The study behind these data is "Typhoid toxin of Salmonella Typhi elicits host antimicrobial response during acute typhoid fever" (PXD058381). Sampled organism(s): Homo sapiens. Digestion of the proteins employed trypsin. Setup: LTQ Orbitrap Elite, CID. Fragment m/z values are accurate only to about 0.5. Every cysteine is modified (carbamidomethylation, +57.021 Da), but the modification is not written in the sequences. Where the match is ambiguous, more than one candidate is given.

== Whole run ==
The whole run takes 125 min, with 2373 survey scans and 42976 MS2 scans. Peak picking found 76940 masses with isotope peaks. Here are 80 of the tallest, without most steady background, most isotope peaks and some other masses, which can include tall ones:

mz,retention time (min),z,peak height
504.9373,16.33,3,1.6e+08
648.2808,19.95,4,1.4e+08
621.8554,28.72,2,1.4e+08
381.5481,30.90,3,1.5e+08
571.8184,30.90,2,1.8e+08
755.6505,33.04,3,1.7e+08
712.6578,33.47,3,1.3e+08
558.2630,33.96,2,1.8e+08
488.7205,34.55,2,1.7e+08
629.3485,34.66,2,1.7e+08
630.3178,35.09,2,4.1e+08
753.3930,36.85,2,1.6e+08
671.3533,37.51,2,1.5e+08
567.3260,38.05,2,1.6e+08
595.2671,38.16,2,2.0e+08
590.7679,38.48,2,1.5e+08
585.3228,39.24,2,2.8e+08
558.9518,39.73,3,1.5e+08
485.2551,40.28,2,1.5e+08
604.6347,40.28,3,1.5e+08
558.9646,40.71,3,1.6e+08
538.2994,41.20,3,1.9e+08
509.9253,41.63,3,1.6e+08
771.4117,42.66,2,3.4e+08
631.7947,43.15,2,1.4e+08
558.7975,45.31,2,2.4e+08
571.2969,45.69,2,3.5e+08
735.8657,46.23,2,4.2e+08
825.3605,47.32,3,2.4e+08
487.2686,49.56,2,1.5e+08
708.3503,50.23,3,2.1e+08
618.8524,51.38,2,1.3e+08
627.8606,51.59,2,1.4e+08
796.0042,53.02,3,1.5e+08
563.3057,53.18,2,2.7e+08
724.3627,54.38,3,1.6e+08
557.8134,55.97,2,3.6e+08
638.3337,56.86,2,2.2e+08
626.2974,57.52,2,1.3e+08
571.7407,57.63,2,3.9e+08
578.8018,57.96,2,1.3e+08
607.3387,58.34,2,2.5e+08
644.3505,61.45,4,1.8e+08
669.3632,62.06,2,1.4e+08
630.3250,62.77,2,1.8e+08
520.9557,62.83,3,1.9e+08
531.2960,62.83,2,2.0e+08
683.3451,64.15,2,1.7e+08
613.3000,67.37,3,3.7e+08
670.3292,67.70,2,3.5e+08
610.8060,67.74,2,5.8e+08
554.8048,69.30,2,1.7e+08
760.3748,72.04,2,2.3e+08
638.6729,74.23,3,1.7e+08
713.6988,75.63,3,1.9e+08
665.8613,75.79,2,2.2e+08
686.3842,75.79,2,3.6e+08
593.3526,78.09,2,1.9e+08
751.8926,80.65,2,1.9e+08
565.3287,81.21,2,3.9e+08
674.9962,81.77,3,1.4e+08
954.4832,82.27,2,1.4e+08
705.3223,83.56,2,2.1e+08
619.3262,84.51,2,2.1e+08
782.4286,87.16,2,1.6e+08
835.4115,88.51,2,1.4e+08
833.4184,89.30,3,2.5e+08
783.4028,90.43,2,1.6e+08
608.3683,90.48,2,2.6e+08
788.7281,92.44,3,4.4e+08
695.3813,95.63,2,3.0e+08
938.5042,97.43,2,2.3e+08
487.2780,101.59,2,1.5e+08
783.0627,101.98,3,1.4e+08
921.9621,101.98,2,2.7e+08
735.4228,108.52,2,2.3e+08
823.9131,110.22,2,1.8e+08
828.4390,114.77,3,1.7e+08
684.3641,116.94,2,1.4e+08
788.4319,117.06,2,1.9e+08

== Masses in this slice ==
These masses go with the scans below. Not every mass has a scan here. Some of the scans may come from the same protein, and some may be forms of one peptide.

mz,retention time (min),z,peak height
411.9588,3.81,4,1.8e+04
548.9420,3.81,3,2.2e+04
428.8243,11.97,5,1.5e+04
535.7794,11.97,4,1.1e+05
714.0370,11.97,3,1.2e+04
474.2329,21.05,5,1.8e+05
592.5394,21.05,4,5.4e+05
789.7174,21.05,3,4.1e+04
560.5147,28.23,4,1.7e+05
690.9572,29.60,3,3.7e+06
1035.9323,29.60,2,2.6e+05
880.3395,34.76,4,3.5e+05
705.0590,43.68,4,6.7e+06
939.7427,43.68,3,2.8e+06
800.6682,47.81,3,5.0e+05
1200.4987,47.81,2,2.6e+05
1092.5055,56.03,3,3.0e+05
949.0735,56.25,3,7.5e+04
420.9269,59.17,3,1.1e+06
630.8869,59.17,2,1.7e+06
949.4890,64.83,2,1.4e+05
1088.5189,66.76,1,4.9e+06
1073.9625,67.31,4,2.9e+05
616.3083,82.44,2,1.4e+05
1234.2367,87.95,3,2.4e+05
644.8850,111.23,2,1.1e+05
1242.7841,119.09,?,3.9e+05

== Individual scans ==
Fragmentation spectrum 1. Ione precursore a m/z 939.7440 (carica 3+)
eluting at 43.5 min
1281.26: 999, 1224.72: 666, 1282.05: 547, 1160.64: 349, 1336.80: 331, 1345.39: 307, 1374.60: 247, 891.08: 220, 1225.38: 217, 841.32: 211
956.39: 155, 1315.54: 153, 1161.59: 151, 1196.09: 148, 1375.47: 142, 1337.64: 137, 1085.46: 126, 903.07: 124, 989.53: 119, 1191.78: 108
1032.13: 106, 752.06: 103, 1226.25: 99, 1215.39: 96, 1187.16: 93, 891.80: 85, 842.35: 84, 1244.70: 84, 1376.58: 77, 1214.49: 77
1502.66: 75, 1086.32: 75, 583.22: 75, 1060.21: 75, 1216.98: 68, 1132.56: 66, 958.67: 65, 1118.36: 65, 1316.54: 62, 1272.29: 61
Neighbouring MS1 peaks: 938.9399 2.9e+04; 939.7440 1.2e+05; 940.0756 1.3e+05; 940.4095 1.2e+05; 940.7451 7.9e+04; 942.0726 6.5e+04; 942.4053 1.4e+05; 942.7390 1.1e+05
Peaks accounted for:
* 583.22 = y4
* 841.32 = y6 +EE
* 956.39 = y7 +D
* 1085.46 = y8 +E
* 1214.49 = y9 +E
* 1374.60 = y10 +C
* 1502.66 = y11 +K
* 752.06 = y11++
* 903.07 = y14++ +CAA
* 1032.13 = y16++ +EE
* 1160.64 = y19++ +GSI
* 1196.09 = y20++ +A
* 1224.72 = y21++ +G
* 1281.26 = y22++ +L
* 1345.39 = y23++ +Q
* 1244.70 = b12
* 1315.54 = b13 +A
* 1191.78 = b21++
* 1187.16 = y20-H2O++
* 842.35 = y6 isotope
* 1086.32 = y8 isotope
* 1316.54 = b13 isotope
* 1375.47 = y10 isotope
Best candidate: KQLGAGSIEECAAKCEEDEEFTCR, 0.99
Source protein: Plasminogen (PLG, P00747)

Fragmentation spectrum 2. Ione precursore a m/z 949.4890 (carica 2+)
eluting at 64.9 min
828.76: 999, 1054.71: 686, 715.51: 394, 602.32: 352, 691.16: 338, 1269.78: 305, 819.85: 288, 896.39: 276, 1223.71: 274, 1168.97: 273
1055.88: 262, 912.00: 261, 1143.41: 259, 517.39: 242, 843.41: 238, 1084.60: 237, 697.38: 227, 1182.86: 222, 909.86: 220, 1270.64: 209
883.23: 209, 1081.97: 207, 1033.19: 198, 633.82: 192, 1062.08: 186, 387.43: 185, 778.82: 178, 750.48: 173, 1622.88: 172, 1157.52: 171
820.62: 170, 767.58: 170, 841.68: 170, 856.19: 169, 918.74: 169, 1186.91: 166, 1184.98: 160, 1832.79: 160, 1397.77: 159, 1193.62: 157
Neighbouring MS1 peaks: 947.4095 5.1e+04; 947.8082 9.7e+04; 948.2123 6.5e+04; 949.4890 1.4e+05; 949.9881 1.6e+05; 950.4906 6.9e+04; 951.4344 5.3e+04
Peaks accounted for:
* 517.39 = y4
* 1054.71 = y9
* 1182.86 = y10 +K
* 1269.78 = y11 +S
* 715.51 = y12++ +C
* 828.76 = y14++ +PE
* 1622.88 = b14
* 387.43 = y3-NH3
* 1055.88 = y9 isotope
* 1270.64 = y11 isotope
Best candidate: [Formyl]-TLPECSKLPNNVLQEK, 0.85; or none of these, 0.15
Source protein: Afamin (AFM, P43652)

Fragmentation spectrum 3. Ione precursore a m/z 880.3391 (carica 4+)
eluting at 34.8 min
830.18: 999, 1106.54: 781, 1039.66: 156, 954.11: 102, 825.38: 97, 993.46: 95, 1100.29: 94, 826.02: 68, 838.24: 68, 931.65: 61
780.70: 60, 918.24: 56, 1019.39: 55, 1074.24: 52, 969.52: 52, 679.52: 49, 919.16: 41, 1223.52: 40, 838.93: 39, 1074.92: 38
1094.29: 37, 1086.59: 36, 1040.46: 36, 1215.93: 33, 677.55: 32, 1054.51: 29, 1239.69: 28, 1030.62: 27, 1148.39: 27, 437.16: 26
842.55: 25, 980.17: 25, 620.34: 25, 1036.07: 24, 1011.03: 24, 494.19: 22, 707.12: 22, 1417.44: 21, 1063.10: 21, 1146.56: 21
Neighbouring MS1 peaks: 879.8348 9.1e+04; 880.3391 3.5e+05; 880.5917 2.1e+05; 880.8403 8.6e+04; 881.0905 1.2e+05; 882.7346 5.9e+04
Peaks accounted for:
* 679.52 = y12++
* 1011.03 = y18++
* 1039.66 = y19++ +G
* 1106.54 = y30+++
* 842.55 = b16++
* 980.17 = b18++ +CD
* 1100.29 = y30-H2O+++
Best candidate: SNPDQADVDHDFVGDACDSDQDQDGDGHQDSR picked at isotope +1, 0.55; or SNPDQADVDHDFVGDACDSDQDQDGDGHQ[Deamidated]DSR, 0.20; or none of these, 0.25
Source protein: Cartilage oligomeric matrix protein (COMP, P49747), if the peptide is right

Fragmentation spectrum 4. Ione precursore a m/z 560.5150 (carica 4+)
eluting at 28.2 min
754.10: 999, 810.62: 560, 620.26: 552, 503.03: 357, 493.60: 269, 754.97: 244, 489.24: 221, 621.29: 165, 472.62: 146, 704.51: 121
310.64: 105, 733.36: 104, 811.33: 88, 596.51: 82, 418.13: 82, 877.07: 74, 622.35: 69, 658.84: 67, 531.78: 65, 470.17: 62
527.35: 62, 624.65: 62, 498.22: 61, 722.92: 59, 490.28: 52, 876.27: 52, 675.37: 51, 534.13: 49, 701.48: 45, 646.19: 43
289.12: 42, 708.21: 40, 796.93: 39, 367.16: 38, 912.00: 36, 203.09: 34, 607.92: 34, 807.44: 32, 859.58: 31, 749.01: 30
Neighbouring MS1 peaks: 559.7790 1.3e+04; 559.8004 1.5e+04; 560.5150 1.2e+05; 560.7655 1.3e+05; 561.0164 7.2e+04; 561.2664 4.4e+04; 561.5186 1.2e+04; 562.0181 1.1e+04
Peaks accounted for:
* 289.12 = y2 +NR
* 418.13 = y3 +E
* 489.24 = y4 +A
* 620.26 = y5 +M
* 310.64 = y5++
* 733.36 = y6 +I
* 796.93 = y13++
* 704.51 = b11++
* 754.10 = b12++ +V
* 810.62 = b13++ +I
* 503.03 = b12+++ or y12+++
* 490.28 = y4 isotope
* 621.29 = y5 isotope
Best candidate: AFQYHSKEQQCVIMAENR, 0.99
Source protein: Plasminogen (PLG, P00747) (or a close relative)

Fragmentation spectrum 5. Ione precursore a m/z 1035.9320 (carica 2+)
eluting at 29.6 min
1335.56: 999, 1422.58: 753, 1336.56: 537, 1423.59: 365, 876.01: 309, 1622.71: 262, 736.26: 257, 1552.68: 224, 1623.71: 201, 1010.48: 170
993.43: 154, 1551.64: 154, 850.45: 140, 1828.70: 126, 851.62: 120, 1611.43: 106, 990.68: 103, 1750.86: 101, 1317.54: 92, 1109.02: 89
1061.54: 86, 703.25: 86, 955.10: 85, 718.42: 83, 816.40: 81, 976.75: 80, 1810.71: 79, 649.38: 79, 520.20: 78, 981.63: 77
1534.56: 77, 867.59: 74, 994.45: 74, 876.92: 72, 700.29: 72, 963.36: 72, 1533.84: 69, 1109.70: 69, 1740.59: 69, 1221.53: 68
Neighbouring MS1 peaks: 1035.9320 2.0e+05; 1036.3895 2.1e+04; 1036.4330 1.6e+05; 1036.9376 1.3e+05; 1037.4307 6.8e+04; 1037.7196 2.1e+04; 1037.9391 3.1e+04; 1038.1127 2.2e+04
Peaks accounted for:
* 703.25 = y6
* 850.45 = y7 +F
* 1010.48 = y8 +C
* 1109.70 = y9 +V
* 1335.56 = y11 +PE
* 1422.58 = y12 +S
* 1551.64 = y13 +E
* 1622.71 = y14 +A
* 1750.86 = y15 +K
* 876.01 = y15++
* 520.20 = b4
* 649.38 = b5 +E
* 736.26 = b6 +S
* 1061.54 = b9 +PEV
* 1611.43 = b13
* 1740.59 = b14 +E
* 993.43 = y8-NH3
* 1317.54 = y11-H2O
* 1533.84 = y13-H2O
* 1534.56 = y13-NH3
* 718.42 = b6-H2O
* 816.40 = b7-NH3
* 1810.71 = b15-NH3
* 994.45 = y8-NH3 isotope
* 1336.56 = y11 isotope
* 1423.59 = y12 isotope
* 1623.71 = y14 isotope
Best candidate: CCKAESPEVCFNEESPK, 0.99
Source protein: Afamin (AFM, P43652)

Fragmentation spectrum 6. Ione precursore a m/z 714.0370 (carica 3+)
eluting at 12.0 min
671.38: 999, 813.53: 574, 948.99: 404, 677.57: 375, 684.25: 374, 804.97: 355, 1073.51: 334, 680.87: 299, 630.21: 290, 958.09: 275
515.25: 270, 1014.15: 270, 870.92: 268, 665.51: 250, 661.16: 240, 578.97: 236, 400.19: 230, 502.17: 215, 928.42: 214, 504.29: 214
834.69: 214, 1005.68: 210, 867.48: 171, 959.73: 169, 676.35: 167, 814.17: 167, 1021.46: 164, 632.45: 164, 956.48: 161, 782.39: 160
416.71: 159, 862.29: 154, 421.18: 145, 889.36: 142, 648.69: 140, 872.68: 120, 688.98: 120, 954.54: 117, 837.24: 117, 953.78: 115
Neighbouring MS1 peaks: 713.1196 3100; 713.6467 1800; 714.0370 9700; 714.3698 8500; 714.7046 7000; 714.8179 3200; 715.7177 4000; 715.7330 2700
Peaks accounted for:
* 400.19 = y3 +RPK
* 515.25 = y4 +D
* 630.21 = y5 +D
* 1073.51 = y9
* 1014.15 = y17++
* 421.18 = b7++
* 954.54 = b8 +I
* 813.53 = b14++
* 870.92 = b15++ +D
* 948.99 = b16++ +R
Best candidate: IPERGQCIINSNKDDRPK, 0.99
Source protein: Afamin (AFM, P43652)

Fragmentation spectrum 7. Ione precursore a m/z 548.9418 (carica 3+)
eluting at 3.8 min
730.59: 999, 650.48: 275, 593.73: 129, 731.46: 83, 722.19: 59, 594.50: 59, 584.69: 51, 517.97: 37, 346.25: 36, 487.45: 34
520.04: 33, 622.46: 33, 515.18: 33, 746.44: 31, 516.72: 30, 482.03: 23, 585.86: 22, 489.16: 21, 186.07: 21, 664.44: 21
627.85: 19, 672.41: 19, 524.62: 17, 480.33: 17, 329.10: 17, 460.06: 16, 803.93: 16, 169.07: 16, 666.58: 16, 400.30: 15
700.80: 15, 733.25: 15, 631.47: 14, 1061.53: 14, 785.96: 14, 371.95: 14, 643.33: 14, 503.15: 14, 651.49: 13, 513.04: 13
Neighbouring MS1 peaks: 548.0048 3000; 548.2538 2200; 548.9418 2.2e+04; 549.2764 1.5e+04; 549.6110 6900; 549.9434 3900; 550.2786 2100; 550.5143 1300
Peaks accounted for:
* 515.18 = y4
* 593.73 = y10++
* 650.48 = y11++ +I
* 730.59 = y12++ +C
* 487.45 = y12+++
* 186.07 = b2 +GQ
* 346.25 = b3 +C
* 584.69 = y10-H2O++
Best candidate: GQCIINSNKDDRPK, 0.90
Source protein: Afamin (AFM, P43652)

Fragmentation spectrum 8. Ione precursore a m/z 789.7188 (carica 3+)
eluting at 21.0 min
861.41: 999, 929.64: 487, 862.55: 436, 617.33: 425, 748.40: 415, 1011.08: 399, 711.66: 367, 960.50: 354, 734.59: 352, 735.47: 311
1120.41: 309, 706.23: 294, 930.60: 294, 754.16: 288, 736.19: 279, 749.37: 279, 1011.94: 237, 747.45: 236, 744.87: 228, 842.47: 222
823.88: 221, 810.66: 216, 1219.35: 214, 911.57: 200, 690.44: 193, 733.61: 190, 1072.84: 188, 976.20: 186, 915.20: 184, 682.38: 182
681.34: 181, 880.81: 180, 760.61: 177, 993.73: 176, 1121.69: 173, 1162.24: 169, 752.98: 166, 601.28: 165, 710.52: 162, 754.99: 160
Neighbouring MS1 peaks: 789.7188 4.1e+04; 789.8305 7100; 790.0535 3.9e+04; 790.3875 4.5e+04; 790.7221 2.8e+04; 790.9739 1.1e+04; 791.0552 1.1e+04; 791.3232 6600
Relative to scan 4, the neutral mass is about 128.10 Da heavier. The peaks in common include that scan's b12++ and b13++. Moved by the same mass: that scan's y4 to 617.33 (y5 here), y5 to 748.40 (y6 here), y6 to 861.41 (y7 here).
Peaks accounted for:
* 617.33 = y5
* 748.40 = y6 +M
* 861.41 = y7 +I
* 960.50 = y8 +V
* 1120.41 = y9 +C
* 929.64 = y15++
* 1011.08 = y16++ +Y
* 754.16 = b12++
* 810.66 = b13++ +I
* 911.57 = b15++ +MA
* 976.20 = b16++ +E
* 862.55 = y7 isotope
Best candidate: AFQYHSKEQQCVIMAENRK, 0.99
Source protein: Plasminogen (PLG, P00747) (or a close relative)

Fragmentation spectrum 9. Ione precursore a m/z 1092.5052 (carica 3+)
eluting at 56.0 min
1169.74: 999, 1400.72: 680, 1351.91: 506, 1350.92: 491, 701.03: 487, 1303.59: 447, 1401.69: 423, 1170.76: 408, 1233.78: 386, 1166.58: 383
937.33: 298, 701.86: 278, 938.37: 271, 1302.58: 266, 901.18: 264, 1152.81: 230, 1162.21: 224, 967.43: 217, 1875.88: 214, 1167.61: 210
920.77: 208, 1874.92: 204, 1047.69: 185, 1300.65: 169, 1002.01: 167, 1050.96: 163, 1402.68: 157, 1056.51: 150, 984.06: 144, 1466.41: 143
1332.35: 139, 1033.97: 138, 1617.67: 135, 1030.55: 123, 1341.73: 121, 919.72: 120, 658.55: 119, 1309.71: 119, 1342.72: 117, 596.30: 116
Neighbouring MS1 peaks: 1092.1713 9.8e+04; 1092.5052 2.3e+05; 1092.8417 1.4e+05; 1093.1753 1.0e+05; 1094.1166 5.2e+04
Peaks accounted for:
* 596.30 = y4
* 967.43 = y7 +LEE
* 1166.58 = y9 +AQ
* 1303.59 = y10 +H
* 1400.72 = y11 +P
* 701.03 = y11++
* 1169.74 = y19++
* 1233.78 = y20++ +K
* 1302.58 = y21++ +H
* 1350.92 = y22++ +P
* 1030.55 = y26+++
* 937.33 = b8
* 1309.71 = b11 +PQF
* 1874.92 = b16
* 1341.73 = y22-H2O++
* 1167.61 = y9 isotope
* 1401.69 = y11 isotope
* 1875.88 = b16 isotope
Best candidate: WSAETPHKPQFTFTSEPHAQLEENFCR picked at isotope +1, 0.65; or WSAETPHKPQ[Deamidated]FTFTSEPHAQLEENFCR, 0.10; or none of these, 0.25
Source protein: Hepatocyte growth factor-like protein (MST1, P26927), if the peptide is right

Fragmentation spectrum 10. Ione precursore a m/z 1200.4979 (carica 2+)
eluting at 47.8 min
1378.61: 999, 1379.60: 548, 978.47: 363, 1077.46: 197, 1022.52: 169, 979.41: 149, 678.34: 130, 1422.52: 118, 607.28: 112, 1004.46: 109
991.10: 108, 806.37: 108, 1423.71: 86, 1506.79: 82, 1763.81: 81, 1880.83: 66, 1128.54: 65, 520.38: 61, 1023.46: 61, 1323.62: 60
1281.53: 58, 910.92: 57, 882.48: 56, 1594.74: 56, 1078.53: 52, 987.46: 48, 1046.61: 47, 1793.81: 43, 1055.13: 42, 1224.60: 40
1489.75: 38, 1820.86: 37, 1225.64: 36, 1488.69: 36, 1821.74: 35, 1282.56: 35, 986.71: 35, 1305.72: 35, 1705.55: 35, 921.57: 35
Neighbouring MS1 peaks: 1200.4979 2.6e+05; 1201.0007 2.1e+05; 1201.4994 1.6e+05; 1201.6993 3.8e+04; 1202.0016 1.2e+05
Peaks accounted for:
* 520.38 = y4
* 607.28 = y5 +S
* 678.34 = y6 +A
* 806.37 = y7 +Q
* 921.57 = y8 +D
* 978.47 = y9 +G
* 1077.46 = y10 +V
* 1224.60 = y11 +F
* 1281.53 = y12 +G
* 1378.61 = y13 +P
* 1506.79 = y14 +Q
* 1763.81 = y16 +PC
* 882.48 = y16++
* 1820.86 = y17 +G
* 910.92 = y17++
* 991.10 = y18++ +C
* 1055.13 = y19++ +Q
* 1128.54 = y20++ +F
* 1022.52 = b9
* 1323.62 = b12 +PGF
* 1422.52 = b13 +V
* 1594.74 = b15 +GD
* 1793.81 = b17 +QA
* 1880.83 = b18 +S
* 1488.69 = y14-H2O
* 1489.75 = y14-NH3
* 1004.46 = b9-H2O
* 979.41 = y9 isotope
* 1023.46 = b9 isotope
* 1078.53 = y10 isotope
* 1225.64 = y11 isotope
* 1282.56 = y12 isotope
* 1379.60 = y13 isotope
* 1423.71 = b13 isotope
* 1821.74 = y17 isotope
Best candidate: GSFQCGPCQPGFVGDQASGCQR, 0.99
Source protein: Cartilage oligomeric matrix protein (COMP, P49747)

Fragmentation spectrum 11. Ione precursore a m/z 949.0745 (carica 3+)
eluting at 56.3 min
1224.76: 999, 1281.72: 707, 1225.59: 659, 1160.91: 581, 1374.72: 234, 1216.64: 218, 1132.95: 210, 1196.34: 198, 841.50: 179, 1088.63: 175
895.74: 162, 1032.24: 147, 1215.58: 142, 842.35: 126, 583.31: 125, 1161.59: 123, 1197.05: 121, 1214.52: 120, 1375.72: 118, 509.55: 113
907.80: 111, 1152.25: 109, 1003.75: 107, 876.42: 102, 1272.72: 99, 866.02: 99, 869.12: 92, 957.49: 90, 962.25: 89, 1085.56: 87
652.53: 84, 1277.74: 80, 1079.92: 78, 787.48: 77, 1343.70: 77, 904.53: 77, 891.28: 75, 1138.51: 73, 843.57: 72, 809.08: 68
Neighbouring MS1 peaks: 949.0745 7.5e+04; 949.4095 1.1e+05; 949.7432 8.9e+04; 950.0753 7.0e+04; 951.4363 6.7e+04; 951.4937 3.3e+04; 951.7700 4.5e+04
Against scan 1, this peptide measures about 27.99 Da heavier. Recurring here: that scan's y6, y8, y9, y10, y16++, y19++, y20++ and y21++. Moved by the same mass: that scan's b12 to 1272.72, b13 to 1343.70.
Peaks accounted for:
* 841.50 = y6
* 1085.56 = y8 +ED
* 1214.52 = y9 +E
* 1374.72 = y10 +C
* 787.48 = y12++ +AK
* 1032.24 = y16++
* 1088.63 = y17++ +I
* 1160.91 = y19++ +GS
* 1196.34 = y20++ +A
* 1224.76 = y21++ +G
* 1272.72 = b12
* 1343.70 = b13 +A
* 1215.58 = y21-H2O++
* 652.53 = b7-H2O
* 583.31 = y4 or b6
* 1375.72 = y10 isotope
Best candidate: [Formyl]-KQLGAGSIEECAAKCEEDEEFTCR, 0.80; or none of these, 0.20
Source protein: Plasminogen (PLG, P00747), if the peptide is right

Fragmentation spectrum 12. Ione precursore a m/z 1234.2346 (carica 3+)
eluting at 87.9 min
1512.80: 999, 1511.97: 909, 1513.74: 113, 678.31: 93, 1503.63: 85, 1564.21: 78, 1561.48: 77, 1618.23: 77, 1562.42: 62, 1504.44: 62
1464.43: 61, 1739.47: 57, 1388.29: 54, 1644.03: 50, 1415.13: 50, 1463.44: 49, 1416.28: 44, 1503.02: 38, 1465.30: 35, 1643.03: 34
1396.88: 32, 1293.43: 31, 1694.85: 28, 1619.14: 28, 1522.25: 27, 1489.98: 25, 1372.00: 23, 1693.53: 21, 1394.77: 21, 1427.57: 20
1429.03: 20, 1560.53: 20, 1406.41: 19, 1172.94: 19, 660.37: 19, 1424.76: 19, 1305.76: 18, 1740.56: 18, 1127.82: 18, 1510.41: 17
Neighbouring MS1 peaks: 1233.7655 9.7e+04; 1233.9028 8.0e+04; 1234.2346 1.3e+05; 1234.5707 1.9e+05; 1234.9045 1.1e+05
Peaks accounted for:
* 1463.44 = y24++
* 1511.97 = y25++ +P
* 1561.48 = y26++ +V
* 1693.53 = y28++ +TY
* 678.31 = b6
* 1503.63 = y25-NH3++
Best candidate: ADKTYVPPPFSQDLFTFHADMCQSQNEELQR picked at isotope +1, 0.45; or ADKTYVPPPFSQDLFTFHADMCQSQN[Deamidated]EELQR, 0.05; or none of these, 0.50
Source protein: Afamin (AFM, P43652), if the peptide is right

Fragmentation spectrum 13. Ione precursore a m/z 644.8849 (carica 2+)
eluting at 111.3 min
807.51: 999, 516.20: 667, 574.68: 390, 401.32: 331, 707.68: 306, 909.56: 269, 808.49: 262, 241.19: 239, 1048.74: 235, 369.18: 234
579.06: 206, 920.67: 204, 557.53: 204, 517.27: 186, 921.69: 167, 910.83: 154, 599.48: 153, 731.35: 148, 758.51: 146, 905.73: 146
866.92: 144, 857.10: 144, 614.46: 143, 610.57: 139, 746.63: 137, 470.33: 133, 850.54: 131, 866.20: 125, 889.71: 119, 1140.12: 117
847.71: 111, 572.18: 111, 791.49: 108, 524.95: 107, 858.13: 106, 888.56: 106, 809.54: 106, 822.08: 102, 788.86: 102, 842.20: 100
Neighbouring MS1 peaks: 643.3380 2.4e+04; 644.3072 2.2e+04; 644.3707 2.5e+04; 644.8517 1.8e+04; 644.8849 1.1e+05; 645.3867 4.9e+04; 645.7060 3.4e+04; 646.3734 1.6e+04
Peaks accounted for:
* 401.32 = y3 +LLR
* 516.20 = y4 +D
* 807.51 = y6 +YK
* 920.67 = y7 +I
* 1048.74 = y8 +Q
* 524.95 = y8++
* 574.68 = y9++ +V
* 241.19 = b2 +[Formyl]-IV
* 369.18 = b3 +Q
* 888.56 = b7
* 517.27 = y4 isotope
* 808.49 = y6 isotope
Best candidate: [Formyl]-IVQIYKDLLR, 0.85; or none of these, 0.15
Source protein: Afamin (AFM, P43652)

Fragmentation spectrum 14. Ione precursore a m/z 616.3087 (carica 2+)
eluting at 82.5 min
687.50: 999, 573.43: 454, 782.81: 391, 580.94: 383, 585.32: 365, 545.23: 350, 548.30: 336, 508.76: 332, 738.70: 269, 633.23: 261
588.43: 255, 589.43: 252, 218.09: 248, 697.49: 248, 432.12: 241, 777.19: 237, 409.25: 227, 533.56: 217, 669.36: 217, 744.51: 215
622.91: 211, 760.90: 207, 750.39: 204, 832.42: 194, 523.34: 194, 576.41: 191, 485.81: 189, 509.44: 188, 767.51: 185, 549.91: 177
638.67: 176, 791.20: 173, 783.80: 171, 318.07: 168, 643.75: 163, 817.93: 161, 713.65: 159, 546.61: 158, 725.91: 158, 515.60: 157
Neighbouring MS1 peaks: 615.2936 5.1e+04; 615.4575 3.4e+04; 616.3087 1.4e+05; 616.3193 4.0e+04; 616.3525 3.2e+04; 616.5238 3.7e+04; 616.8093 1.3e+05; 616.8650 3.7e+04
Peaks accounted for:
* 573.43 = y5
* 687.50 = y6 +N
* 508.76 = y9++ +TNI
* 318.07 = b3 +[Formyl]-GMT
* 432.12 = b4 +N
* 545.23 = b5 +I
* 669.36 = y6-H2O
Best candidate: [Formyl]-GMTNINDGLLR, 0.90
Source protein: Inter-alpha-trypsin inhibitor heavy chain H3 (ITIH3, Q06033)

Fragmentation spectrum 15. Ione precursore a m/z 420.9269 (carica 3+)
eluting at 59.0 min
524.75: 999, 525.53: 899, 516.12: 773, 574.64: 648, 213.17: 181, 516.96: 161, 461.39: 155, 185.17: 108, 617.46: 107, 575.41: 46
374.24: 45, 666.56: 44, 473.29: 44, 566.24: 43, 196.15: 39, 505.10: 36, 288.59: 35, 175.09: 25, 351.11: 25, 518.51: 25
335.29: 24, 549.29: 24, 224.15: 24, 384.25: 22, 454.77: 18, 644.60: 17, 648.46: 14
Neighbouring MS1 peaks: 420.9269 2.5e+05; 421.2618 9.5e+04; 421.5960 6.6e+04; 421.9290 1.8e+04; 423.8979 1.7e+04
Relative to scan 13, the neutral mass is about 28.00 Da lighter. The peaks in common include that scan's y4, y8++ and y9++. Moved by the same mass: that scan's b2 to 213.17.
Peaks accounted for:
* 175.09 = y1 +R
* 516.12 = y4 +DLL
* 644.60 = y5 +K
* 524.75 = y8++ +QIY
* 574.64 = y9++ +V
* 213.17 = b2 +IV
* 617.46 = b5 +QIY
* 384.25 = y3-NH3
* 185.17 = a2
* 516.96 = y4 isotope
Best candidate: IVQIYKDLLR, 0.99
Source protein: Afamin (AFM, P43652)

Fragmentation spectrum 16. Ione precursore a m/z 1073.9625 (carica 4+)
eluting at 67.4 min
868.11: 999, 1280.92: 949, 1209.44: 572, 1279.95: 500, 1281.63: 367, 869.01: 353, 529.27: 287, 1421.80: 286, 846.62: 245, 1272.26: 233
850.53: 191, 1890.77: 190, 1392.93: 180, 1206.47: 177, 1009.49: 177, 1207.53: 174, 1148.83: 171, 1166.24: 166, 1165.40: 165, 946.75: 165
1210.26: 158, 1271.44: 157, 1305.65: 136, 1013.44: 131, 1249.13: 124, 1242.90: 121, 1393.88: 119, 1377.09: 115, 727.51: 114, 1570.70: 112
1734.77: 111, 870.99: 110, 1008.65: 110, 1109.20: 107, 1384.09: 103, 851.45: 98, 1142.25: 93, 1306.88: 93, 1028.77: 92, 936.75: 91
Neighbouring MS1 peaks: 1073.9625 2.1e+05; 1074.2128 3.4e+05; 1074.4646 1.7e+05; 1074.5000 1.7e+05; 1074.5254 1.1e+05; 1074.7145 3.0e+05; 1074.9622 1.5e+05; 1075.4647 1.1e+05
Peaks accounted for: -
Best candidate: no confident match

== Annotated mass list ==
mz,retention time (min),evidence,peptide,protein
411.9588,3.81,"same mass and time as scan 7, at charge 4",GQCIINSNKDDRPK,AFM
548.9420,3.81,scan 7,GQCIINSNKDDRPK,AFM
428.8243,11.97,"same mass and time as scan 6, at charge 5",IPERGQCIINSNKDDRPK,AFM
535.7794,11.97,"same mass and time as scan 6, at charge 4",IPERGQCIINSNKDDRPK,AFM
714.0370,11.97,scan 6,IPERGQCIINSNKDDRPK,AFM
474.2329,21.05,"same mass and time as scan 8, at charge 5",AFQYHSKEQQCVIMAENRK,PLG (or a close relative)
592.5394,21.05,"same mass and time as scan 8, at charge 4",AFQYHSKEQQCVIMAENRK,PLG (or a close relative)
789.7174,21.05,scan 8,AFQYHSKEQQCVIMAENRK,PLG (or a close relative)
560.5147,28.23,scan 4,AFQYHSKEQQCVIMAENR,PLG (or a close relative)
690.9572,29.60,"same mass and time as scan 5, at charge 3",CCKAESPEVCFNEESPK,AFM
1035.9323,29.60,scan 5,CCKAESPEVCFNEESPK,AFM
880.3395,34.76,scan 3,SNPDQADVDHDFVGDACDSDQDQDGDGHQDSR picked at isotope +1 (uncertain),"COMP, if the peptide is right"
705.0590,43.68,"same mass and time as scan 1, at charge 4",KQLGAGSIEECAAKCEEDEEFTCR,PLG
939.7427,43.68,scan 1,KQLGAGSIEECAAKCEEDEEFTCR,PLG
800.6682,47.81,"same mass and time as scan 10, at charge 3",GSFQCGPCQPGFVGDQASGCQR,COMP
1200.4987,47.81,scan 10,GSFQCGPCQPGFVGDQASGCQR,COMP
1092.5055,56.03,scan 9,WSAETPHKPQFTFTSEPHAQLEENFCR picked at isotope +1 (uncertain),"MST1, if the peptide is right"
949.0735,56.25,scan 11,[Formyl]-KQLGAGSIEECAAKCEEDEEFTCR (uncertain),"PLG, if the peptide is right"
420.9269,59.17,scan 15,IVQIYKDLLR,AFM
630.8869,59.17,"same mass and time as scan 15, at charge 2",IVQIYKDLLR,AFM
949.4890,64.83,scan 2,[Formyl]-TLPECSKLPNNVLQEK,AFM
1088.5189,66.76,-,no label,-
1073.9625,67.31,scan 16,no label,-
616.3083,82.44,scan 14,[Formyl]-GMTNINDGLLR,ITIH3
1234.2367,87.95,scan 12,ADKTYVPPPFSQDLFTFHADMCQSQNEELQR picked at isotope +1 (only a guess),"AFM, if the peptide is right"
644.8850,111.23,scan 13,[Formyl]-IVQIYKDLLR,AFM
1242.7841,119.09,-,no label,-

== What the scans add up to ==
- Scans 1, 4 and 8: 3 peptides of Plasminogen (PLG, P00747). These scans cover residues 39-81 of its 810 residues. 2 of the peptides could also come from a close relative. Scan 11 may belong here too.
- Scans 2, 5, 6, 7, 13 and 15: 5 peptides of Afamin (AFM, P43652). These scans cover residues 82-97, 307-324, 373-382 and 580-596 of its 599 residues. Scan 12 may belong here too.